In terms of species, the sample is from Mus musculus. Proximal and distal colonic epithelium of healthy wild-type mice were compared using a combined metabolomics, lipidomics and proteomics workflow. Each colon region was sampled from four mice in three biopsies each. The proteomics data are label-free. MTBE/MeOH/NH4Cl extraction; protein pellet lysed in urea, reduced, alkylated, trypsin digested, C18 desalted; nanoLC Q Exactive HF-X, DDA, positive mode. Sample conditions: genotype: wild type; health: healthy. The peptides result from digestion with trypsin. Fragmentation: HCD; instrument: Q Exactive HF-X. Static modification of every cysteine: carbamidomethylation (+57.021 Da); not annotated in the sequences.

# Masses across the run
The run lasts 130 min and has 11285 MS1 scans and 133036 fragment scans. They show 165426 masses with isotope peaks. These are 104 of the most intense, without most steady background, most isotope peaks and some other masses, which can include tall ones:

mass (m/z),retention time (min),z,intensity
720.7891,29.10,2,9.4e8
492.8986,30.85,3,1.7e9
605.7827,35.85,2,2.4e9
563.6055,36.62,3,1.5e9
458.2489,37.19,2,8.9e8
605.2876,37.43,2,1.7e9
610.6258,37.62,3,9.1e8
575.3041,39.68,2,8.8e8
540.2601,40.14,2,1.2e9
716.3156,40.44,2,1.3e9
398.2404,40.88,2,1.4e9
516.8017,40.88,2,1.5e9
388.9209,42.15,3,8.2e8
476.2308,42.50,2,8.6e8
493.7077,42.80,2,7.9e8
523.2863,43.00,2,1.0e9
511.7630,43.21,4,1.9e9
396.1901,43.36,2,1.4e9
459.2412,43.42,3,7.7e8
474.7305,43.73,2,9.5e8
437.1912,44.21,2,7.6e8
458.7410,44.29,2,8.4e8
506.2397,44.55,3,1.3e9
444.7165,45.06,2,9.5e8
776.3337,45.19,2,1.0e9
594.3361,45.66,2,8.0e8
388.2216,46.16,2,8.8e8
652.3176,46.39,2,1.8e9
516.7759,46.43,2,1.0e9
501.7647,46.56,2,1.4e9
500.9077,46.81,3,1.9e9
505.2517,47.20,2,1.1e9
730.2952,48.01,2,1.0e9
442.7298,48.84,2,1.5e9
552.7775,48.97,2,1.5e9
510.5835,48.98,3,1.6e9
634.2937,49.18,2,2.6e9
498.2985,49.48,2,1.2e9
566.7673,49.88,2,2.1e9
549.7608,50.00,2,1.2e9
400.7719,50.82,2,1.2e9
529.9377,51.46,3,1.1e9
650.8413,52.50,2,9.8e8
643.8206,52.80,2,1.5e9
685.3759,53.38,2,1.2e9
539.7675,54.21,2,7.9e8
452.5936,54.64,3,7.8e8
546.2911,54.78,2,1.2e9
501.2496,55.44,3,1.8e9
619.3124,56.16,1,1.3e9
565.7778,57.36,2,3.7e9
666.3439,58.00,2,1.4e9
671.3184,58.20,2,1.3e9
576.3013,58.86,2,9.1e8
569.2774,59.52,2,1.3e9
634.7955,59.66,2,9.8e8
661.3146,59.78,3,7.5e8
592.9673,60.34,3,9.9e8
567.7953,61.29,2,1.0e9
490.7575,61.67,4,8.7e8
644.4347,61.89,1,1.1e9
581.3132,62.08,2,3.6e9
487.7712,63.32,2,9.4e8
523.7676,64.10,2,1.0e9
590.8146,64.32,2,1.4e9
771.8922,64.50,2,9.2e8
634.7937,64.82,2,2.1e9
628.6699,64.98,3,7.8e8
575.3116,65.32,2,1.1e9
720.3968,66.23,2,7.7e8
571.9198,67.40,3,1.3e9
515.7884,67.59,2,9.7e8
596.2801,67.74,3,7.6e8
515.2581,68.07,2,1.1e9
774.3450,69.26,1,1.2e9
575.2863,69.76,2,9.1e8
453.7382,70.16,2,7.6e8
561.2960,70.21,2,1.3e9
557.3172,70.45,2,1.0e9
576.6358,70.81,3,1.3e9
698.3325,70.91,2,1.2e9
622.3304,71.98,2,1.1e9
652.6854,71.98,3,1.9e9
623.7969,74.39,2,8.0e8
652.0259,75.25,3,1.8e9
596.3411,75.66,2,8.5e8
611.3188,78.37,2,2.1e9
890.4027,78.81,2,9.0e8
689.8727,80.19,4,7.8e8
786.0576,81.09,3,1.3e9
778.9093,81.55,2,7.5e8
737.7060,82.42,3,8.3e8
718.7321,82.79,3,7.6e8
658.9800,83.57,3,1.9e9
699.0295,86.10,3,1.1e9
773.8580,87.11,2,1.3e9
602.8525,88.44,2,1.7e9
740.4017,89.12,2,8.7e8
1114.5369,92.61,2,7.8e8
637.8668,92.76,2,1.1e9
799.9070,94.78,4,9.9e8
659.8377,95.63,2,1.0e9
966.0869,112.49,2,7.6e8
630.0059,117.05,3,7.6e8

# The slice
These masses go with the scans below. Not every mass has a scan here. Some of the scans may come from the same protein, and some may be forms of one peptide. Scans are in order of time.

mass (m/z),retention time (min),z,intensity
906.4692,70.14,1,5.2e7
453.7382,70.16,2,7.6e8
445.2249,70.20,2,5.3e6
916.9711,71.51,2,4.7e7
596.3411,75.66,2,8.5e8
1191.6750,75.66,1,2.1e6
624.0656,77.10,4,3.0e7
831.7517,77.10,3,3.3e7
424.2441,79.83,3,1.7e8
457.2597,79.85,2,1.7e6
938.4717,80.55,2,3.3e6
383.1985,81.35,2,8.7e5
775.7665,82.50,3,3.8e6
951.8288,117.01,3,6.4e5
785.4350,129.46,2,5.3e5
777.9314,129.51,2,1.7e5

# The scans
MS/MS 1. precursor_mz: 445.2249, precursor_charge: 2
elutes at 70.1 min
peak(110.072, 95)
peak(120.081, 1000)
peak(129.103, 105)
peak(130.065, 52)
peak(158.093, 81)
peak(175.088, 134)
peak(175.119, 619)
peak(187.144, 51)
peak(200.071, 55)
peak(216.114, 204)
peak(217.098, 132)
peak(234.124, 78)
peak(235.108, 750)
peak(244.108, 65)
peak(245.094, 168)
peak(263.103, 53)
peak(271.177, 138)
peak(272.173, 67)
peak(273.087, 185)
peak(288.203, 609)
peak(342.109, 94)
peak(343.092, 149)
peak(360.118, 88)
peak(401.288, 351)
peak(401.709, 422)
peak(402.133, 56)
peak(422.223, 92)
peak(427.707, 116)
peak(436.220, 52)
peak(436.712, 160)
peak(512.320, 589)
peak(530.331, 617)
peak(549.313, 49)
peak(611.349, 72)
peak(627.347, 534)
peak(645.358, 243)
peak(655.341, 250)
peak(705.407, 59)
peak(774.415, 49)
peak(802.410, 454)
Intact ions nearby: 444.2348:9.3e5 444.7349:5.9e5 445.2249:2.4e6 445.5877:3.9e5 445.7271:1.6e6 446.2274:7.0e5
Rank 1: N(-nh3)FDEILR (confidence 75%)
From: Peroxiredoxin-6 (Prdx6, O08709), if the peptide is right
Labelled peaks: 120.081 (immonium F) | 235.108 (internal-FD-CO) | 175.119 (y1) | 530.331 (y4) | 288.203 (y2) | 512.320 (y4-H2O) | 627.347 (y5-H2O) | 401.288 (y3) | 645.358 (y5) | 245.094 (b2) | 436.712 (precursor-NH3++) | 343.092 (b3-NH3) | 271.177 (y2-NH3) | 217.098 (a2) | 342.109 (b3-H2O) | 360.118 (b3) | 158.093 (y1-NH3) | 263.103 (internal-FD) | 436.220 (precursor-H2O++) | 774.415 (y6-H2O)

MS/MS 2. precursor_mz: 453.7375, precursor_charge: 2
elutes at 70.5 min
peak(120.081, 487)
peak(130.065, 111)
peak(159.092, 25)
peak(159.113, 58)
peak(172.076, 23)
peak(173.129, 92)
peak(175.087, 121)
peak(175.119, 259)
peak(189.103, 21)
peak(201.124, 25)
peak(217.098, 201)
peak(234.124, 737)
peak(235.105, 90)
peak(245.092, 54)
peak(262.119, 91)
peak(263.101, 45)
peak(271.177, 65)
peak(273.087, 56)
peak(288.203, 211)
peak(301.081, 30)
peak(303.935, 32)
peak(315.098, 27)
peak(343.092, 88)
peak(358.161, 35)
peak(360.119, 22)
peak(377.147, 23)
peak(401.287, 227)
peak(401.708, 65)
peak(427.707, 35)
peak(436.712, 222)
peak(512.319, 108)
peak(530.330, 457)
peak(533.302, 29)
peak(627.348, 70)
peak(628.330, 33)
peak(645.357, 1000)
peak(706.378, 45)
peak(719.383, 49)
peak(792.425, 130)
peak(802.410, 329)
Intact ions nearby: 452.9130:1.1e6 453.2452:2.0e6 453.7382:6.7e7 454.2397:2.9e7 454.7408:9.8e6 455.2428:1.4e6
Rank 1: NFDEILR (confidence 99%)
From: Peroxiredoxin-6 (Prdx6, O08709)
Labelled peaks: 645.357 (y5) | 234.124 (a2) | 120.081 (immonium F) | 530.330 (y4) | 175.119 (y1) | 401.287 (y3) | 288.203 (y2) | 792.425 (y6) | 512.319 (y4-H2O) | 262.119 (b2) | 627.348 (y5-H2O) | 271.177 (y2-NH3) | 245.092 (b2-NH3) | 263.101 (internal-FD) | 358.161 (internal-DEI) | 628.330 (y5-NH3) | 377.147 (b3) | 360.119 (b3-NH3)

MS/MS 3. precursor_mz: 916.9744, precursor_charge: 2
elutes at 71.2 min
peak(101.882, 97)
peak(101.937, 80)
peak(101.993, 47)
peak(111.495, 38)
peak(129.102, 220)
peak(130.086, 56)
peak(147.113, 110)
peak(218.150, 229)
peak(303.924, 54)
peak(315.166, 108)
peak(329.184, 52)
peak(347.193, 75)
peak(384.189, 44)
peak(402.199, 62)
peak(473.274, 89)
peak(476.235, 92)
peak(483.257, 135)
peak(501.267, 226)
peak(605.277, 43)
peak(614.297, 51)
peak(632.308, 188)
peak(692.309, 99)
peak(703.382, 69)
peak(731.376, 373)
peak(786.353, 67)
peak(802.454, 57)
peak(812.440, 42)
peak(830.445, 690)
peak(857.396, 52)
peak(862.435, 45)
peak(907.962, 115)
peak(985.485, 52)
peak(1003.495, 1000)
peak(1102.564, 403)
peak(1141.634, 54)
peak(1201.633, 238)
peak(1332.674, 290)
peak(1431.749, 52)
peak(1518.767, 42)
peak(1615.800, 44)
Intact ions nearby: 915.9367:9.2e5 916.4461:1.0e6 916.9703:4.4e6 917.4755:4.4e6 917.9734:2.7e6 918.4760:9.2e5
Rank 1: KGESVMVVPTLSEEEAK (confidence 99%)
From: Peroxiredoxin-6 (Prdx6, O08709)
Labelled peaks: 1003.495 (y9) | 830.445 (b8) | 1102.564 (y10) | 731.376 (b7) | 1332.674 (y12) | 1201.633 (y11) | 218.150 (y2) | 501.267 (b5) | 129.102 (y1-H2O) | 632.308 (b6) | 483.257 (b5-H2O) | 907.962 (precursor-H2O++) | 147.113 (y1) | 315.166 (b3) | 692.309 (y6) | 476.235 (y4) | 473.274 (a5) | 347.193 (y3) | 703.382 (a7) | 402.199 (b4) | 802.454 (a8) | 130.086 (y1-NH3) | 1141.634 (b11) | 985.485 (y9-H2O) | 1431.749 (y13) | 329.184 (y3-H2O) | 614.297 (b6-H2O) | 1615.800 (b15) | 384.189 (b4-H2O) | 605.277 (y5) | 812.440 (b8-H2O) | 1518.767 (y14)

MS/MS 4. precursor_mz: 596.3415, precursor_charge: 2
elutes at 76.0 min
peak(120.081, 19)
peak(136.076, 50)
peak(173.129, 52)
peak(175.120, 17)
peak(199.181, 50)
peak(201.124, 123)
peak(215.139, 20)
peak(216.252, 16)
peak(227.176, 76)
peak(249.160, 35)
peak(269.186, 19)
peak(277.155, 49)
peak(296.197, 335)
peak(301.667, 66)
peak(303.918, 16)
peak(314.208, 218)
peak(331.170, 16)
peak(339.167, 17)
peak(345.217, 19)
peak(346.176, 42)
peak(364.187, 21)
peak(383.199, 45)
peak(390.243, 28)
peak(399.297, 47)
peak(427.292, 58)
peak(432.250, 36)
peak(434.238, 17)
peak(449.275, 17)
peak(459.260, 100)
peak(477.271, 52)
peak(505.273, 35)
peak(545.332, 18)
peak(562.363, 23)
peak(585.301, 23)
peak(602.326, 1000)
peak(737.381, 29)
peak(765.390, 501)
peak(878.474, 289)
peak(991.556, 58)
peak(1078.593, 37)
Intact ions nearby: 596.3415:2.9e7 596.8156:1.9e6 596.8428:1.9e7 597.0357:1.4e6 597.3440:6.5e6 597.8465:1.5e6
Rank 1: LSILYPATTGR (confidence 99%)
From: Peroxiredoxin-6 (Prdx6, O08709)
Labelled peaks: 602.326 (y6) | 765.390 (y7) | 296.197 (b3-H2O) | 878.474 (y8) | 314.208 (b3) | 201.124 (b2) | 227.176 (internal-IL) | 301.667 (y6++) | 427.292 (b4) | 991.556 (y9) | 173.129 (a2) | 477.271 (internal-SILY) | 199.181 (internal-IL-CO) | 136.076 (immonium Y) | 277.155 (internal-LY) | 399.297 (a4) | 383.199 (y7++) | 1078.593 (y10) | 505.273 (y5) | 249.160 (internal-LY-CO) | 585.301 (y6-NH3) | 434.238 (y4) | 175.120 (y1)

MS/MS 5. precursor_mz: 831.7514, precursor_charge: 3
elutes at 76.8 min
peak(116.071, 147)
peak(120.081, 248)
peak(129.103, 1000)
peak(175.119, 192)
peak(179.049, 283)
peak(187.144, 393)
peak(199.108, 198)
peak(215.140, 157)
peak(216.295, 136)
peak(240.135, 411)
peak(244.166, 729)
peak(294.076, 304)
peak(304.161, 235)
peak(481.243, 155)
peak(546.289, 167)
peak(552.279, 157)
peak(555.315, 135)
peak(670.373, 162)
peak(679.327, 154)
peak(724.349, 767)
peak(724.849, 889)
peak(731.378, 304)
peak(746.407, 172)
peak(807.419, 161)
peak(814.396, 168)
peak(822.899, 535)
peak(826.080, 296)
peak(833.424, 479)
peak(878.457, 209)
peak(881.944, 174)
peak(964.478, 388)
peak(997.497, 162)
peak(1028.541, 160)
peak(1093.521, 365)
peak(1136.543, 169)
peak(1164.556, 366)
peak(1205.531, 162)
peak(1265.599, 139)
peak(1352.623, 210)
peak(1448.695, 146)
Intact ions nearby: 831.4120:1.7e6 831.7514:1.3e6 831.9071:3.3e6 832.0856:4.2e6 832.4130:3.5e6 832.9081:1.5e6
Against scan 3, this peptide measures about 660.30 Da heavier. The peaks in common include scan 3's b7. Shifted by that mass: that scan's y1 to 807.419 (y6 here), y2 to 878.457 (y7 here), y4 to 1136.543 (y9 here), y5 to 1265.599 (y10 here), y6 to 1352.623 (y11 here).
Rank 1: KGESVMVVPTLSEEEAKQCFPK (confidence 90%)
From: Peroxiredoxin-6 (Prdx6, O08709)
Labelled peaks: 129.103 (y1-H2O) | 724.849 (y12-NH3++) | 724.349 (y12-H2O++) | 244.166 (y2) | 187.144 (internal-TL-CO) | 731.378 (b7) | 826.080 (precursor-NH3+++) | 120.081 (immonium F) | 1352.623 (y11) | 878.457 (y7) | 199.108 (internal-PT) | 881.944 (y15++) | 1136.543 (y9) | 807.419 (y6) | 1028.541 (b10) | 215.140 (internal-TL) | 679.327 (y5) | 1448.695 (y12-NH3) | 1265.599 (y10)

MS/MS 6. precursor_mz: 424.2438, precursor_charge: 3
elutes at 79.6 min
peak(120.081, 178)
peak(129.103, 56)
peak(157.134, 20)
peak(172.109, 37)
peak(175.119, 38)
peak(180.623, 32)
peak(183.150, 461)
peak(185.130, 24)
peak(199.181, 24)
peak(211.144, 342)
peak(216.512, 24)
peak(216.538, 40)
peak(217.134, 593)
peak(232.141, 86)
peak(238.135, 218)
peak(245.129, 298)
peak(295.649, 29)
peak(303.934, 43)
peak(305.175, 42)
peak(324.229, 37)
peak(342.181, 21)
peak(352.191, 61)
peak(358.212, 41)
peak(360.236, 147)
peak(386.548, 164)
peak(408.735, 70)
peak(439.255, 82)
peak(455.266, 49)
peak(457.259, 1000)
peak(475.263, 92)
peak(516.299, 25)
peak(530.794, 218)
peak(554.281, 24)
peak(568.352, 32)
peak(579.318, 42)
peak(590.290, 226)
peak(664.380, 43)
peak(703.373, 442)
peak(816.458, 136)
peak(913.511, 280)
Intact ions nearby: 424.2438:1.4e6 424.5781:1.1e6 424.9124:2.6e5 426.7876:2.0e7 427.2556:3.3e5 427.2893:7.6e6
Rank 1: LPFPIIDDKGR (confidence 99%)
From: Peroxiredoxin-6 (Prdx6, O08709)
Labelled peaks: 457.259 (y8++) | 217.134 (internal-PF-CO) | 183.150 (a2) | 703.373 (y6) | 211.144 (b2) | 245.129 (internal-PF) | 913.511 (y8) | 590.290 (y5) | 238.135 (y4++) | 530.794 (y9++) | 120.081 (immonium F) | 386.548 (y10+++) | 360.236 (y3) | 816.458 (y7) | 475.263 (y4) | 232.141 (y2) | 439.255 (internal-PIID) | 408.735 (y7++) | 352.191 (y6++) | 455.266 (b4) | 305.175 (y8+++) | 579.318 (y10++) | 358.212 (b3) | 175.119 (y1) | 324.229 (internal-PII) | 172.109 (y3-NH3++) | 180.623 (y3++) | 568.352 (b5) | 295.649 (y5++) | 554.281 (internal-PIIDD) | 342.181 (internal-PFP)

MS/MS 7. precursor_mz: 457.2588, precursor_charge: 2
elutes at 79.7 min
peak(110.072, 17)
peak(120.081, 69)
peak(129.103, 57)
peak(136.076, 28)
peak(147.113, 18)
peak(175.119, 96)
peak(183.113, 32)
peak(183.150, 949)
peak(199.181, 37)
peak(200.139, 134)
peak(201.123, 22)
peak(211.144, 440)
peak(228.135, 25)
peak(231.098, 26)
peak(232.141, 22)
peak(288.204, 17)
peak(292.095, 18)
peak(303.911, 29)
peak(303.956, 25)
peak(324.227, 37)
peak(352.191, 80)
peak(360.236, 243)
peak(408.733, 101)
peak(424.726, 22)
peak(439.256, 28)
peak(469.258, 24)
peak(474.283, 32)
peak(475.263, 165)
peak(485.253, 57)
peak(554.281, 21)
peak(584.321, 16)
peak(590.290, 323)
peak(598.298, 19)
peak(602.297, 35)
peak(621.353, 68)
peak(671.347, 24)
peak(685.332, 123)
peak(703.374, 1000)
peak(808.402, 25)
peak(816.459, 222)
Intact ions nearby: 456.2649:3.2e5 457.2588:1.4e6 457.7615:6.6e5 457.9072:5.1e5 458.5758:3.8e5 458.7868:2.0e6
Against scan 6, this peptide measures about 357.21 Da lighter. The two peak together, so the shorter may have broken off the longer in the ion source. Recurring here: that scan's y2, y3, y4, y5, y6, y6++, y7 and y7++. Shifted by that mass: that scan's b5 to 211.144 (b2 here).
Rank 1: PIIDDKGR (confidence 99%)
From: Peroxiredoxin-6 (Prdx6, O08709)
Labelled peaks: 703.374 (y6) | 183.150 (a2) | 211.144 (b2) | 590.290 (y5) | 360.236 (y3) | 816.459 (y7) | 475.263 (y4) | 408.733 (y7++) | 175.119 (y1) | 352.191 (y6++) | 324.227 (b3) | 439.256 (b4) | 232.141 (y2) | 554.281 (b5)

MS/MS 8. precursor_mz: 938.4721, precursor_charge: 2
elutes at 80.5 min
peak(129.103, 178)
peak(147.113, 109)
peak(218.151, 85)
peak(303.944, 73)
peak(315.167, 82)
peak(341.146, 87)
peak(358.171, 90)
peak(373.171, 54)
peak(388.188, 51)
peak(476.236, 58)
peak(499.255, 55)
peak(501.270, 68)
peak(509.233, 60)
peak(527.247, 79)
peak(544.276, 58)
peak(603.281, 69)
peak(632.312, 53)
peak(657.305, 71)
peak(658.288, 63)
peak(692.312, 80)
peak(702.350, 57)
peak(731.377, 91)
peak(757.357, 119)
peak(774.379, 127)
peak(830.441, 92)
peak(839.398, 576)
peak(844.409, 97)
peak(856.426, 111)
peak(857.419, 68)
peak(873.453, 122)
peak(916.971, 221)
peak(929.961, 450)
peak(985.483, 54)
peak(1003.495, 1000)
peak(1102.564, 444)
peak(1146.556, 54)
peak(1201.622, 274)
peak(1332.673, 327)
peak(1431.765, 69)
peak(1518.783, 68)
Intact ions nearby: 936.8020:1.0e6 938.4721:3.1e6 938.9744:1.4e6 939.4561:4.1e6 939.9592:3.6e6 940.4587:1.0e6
Compared with scan 3, the neutral mass is about 43.00 Da heavier. Shared peaks include scan 3's y2, y4, y6, y9, y10, y11, y12 and y14. Moved by the same mass: that scan's b3 to 358.171, b5 to 544.276, b7 to 774.379, b8 to 873.453.
Rank 1: K(carb)GESVMVVPTLSEEEAK (confidence 50%) / (carb)-KGESVMVVPTLSEEEAK (confidence 30%)
From: Peroxiredoxin-6 (Prdx6, O08709)
Labelled peaks (first sequence): 1003.495 (y9) | 929.961 (precursor-NH3++) | 1102.564 (y10) | 1332.673 (y12) | 1201.622 (y11) | 129.103 (y1-H2O) | 774.379 (b7) | 873.453 (b8) | 757.357 (b7-NH3) | 856.426 (b8-NH3) | 147.113 (y1) | 844.409 (y16-NH3++) | 358.171 (b3) | 341.146 (b3-NH3) | 218.151 (y2) | 692.312 (y6) | 527.247 (b5-NH3) | 657.305 (b6-H2O) | 1518.783 (y14) | 658.288 (b6-NH3) | 544.276 (b5) | 476.236 (y4) | 373.171 (internal-GESV) | 985.483 (y9-H2O)

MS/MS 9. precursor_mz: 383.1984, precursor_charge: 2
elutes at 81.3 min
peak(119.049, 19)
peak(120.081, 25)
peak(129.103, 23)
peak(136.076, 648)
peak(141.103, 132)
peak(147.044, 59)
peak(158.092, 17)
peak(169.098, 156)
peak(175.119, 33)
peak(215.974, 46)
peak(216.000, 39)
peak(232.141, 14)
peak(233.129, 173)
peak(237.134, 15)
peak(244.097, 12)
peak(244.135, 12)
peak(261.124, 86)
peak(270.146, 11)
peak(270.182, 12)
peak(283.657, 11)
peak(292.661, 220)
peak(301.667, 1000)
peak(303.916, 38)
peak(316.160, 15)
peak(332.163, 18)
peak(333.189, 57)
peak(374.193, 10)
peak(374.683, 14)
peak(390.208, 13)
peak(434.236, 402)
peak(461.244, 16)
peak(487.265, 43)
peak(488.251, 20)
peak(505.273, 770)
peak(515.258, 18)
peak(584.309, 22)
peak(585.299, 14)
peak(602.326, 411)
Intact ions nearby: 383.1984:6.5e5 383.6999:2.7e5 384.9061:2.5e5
Relative to scan 4, the neutral mass is about 426.29 Da lighter. Recurring here: that scan's y1, y4, y5, y6 and y6++.
Rank 1: YPATTGR (confidence 99%)
From: Peroxiredoxin-6 (Prdx6, O08709)
Labelled peaks: 301.667 (y6++) | 505.273 (y5) | 136.076 (immonium Y) | 602.326 (y6) | 434.236 (y4) | 292.661 (y6-H2O++) | 233.129 (a2) | 169.098 (internal-PA) | 141.103 (internal-PA-CO) | 261.124 (b2) | 333.189 (y3) | 487.265 (y5-H2O) | 175.119 (y1) | 488.251 (y5-NH3) | 332.163 (b3) | 158.092 (y1-NH3) | 316.160 (y3-NH3) | 585.299 (y6-NH3) | 374.683 (precursor-NH3++) | 232.141 (y2) | 244.135 (y5-H2O++) | 270.146 (internal-PAT) | 374.193 (precursor-H2O++)

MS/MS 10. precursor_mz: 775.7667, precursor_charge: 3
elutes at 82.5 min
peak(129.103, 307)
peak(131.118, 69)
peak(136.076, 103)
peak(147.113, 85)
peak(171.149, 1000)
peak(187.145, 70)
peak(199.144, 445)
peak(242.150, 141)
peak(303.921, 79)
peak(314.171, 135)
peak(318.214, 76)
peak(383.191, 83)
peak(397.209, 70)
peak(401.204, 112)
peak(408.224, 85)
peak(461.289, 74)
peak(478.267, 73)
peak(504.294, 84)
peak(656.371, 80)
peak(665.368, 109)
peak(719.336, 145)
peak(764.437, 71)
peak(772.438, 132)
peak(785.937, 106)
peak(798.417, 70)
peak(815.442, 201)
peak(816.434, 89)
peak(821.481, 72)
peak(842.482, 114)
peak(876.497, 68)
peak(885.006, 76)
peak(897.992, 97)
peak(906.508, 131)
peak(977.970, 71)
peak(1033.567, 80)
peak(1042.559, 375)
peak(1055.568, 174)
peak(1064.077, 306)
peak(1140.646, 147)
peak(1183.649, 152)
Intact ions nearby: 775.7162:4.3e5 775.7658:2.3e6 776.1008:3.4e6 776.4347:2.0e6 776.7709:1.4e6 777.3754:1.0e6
Rank 1: VVDSLQLTGTKPVATPVDWK(carb)K (confidence 85%)
From: Peroxiredoxin-6 (Prdx6, O08709)
Labelled peaks: 171.149 (a2) | 199.144 (b2) | 129.103 (y1-H2O) | 1064.077 (y19++) | 815.442 (y6) | 1055.568 (y19-NH3++) | 1183.649 (y10) | 242.150 (internal-LQ) | 314.171 (b3) | 906.508 (y16++) | 842.482 (y15++) | 401.204 (b4) | 785.937 (y14++) | 897.992 (y16-NH3++) | 408.224 (y6++) | 147.113 (y1) | 504.294 (y3) | 383.191 (b4-H2O) | 656.371 (y11++) | 318.214 (y2) | 798.417 (y6-NH3)

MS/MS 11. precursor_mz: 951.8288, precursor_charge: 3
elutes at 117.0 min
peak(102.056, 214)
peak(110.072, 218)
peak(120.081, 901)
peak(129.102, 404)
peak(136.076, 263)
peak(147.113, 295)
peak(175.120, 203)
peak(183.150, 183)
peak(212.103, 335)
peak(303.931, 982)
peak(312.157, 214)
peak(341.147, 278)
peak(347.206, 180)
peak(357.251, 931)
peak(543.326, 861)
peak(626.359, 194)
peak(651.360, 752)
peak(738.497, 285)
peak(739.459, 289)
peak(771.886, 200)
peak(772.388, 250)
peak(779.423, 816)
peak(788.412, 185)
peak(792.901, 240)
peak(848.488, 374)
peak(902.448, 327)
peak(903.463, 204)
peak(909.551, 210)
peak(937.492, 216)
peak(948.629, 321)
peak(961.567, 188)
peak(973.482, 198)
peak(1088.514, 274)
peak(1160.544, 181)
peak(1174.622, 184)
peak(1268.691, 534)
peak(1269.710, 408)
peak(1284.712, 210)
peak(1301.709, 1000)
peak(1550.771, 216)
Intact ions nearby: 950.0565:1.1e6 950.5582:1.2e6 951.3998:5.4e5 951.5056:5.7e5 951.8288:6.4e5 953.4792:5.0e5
Rank 1: GRDLAILLGMLDPVEKDDNNMPVTAR (confidence 90%)
From: Peroxiredoxin-6 (Prdx6, O08709)
Labelled peaks: 543.326 (y5) | 1268.691 (b12) | 902.448 (y8) | 739.459 (b7) | 102.056 (immonium E) | 312.157 (internal-DPV) | 909.551 (b9) | 175.120 (y1) | 626.359 (b6) | 788.412 (y7) | 347.206 (y3)

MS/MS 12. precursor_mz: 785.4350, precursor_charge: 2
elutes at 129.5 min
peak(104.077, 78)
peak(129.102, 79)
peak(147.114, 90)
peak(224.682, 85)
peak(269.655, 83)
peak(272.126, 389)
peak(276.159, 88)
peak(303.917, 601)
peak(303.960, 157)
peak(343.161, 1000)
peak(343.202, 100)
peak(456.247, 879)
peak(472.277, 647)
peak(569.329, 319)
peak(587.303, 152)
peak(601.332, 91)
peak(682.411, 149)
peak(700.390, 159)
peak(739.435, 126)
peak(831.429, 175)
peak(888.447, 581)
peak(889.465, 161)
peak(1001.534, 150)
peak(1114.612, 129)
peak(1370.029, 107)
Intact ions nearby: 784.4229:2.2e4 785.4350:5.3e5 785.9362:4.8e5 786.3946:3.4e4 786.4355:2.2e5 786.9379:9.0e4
Rank 1: (carb)-DLAILLGMLDPVEK (confidence 90%)
From: Peroxiredoxin-6 (Prdx6, O08709)
Labelled peaks: 343.161 (b3) | 456.247 (b4) | 472.277 (y4) | 888.447 (y8) | 272.126 (b2) | 569.329 (b5) | 831.429 (y7) | 700.390 (y6) | 587.303 (y5) | 1001.534 (y9) | 682.411 (b6) | 1114.612 (y10) | 739.435 (b7) | 147.114 (y1) | 276.159 (y2) | 129.102 (y1-H2O)

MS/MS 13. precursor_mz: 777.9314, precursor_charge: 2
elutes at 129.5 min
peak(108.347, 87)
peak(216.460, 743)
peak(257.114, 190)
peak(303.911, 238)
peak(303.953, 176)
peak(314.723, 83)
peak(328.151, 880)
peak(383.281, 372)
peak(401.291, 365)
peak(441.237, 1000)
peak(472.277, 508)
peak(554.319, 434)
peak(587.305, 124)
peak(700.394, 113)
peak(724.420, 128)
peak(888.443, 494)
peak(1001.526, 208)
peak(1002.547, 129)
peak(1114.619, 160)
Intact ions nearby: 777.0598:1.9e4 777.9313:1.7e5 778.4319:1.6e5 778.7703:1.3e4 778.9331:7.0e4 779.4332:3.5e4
Against scan 12, this peptide measures about 15.01 Da lighter. The peaks in common include that scan's y4, y5, y6, y8, y9 and y10. Moved by the same mass: that scan's b2 to 257.114, b3 to 328.151, b4 to 441.237, b5 to 554.319, b7 to 724.420.
Rank 1: (fo)-DLAILLGMLDPVEK (confidence 90%)
From: Peroxiredoxin-6 (Prdx6, O08709)
Labelled peaks: 441.237 (b4) | 328.151 (b3) | 472.277 (y4) | 888.443 (y8) | 554.319 (b5) | 1001.526 (y9) | 257.114 (b2) | 1114.619 (y10) | 724.420 (b7) | 587.305 (y5) | 700.394 (y6)

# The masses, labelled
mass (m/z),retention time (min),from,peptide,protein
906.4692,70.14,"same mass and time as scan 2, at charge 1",NFDEILR,Prdx6
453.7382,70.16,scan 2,NFDEILR,Prdx6
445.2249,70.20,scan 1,N(-nh3)FDEILR (uncertain),"Prdx6, if the peptide is right"
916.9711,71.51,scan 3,KGESVMVVPTLSEEEAK,Prdx6
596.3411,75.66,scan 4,LSILYPATTGR,Prdx6
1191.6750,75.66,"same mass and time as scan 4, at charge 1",LSILYPATTGR,Prdx6
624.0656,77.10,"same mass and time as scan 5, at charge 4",KGESVMVVPTLSEEEAKQCFPK,Prdx6
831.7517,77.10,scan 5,KGESVMVVPTLSEEEAKQCFPK,Prdx6
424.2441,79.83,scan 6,LPFPIIDDKGR,Prdx6
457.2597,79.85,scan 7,PIIDDKGR,Prdx6
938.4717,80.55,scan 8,K(carb)GESVMVVPTLSEEEAK (site uncertain),Prdx6
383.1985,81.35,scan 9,YPATTGR,Prdx6
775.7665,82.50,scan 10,VVDSLQLTGTKPVATPVDWK(carb)K,Prdx6
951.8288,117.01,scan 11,GRDLAILLGMLDPVEKDDNNMPVTAR,Prdx6
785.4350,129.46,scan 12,(carb)-DLAILLGMLDPVEK,Prdx6
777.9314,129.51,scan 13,(fo)-DLAILLGMLDPVEK,Prdx6

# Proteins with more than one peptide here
- Scans 2, 3, 4, 5, 6, 7, 8, 9, 10, 11, 12 and 13: 10 peptides of Peroxiredoxin-6 (Prdx6, O08709). These scans cover residues 98-132 and 145-204 of its 224 residues. Scan 1 may belong here too.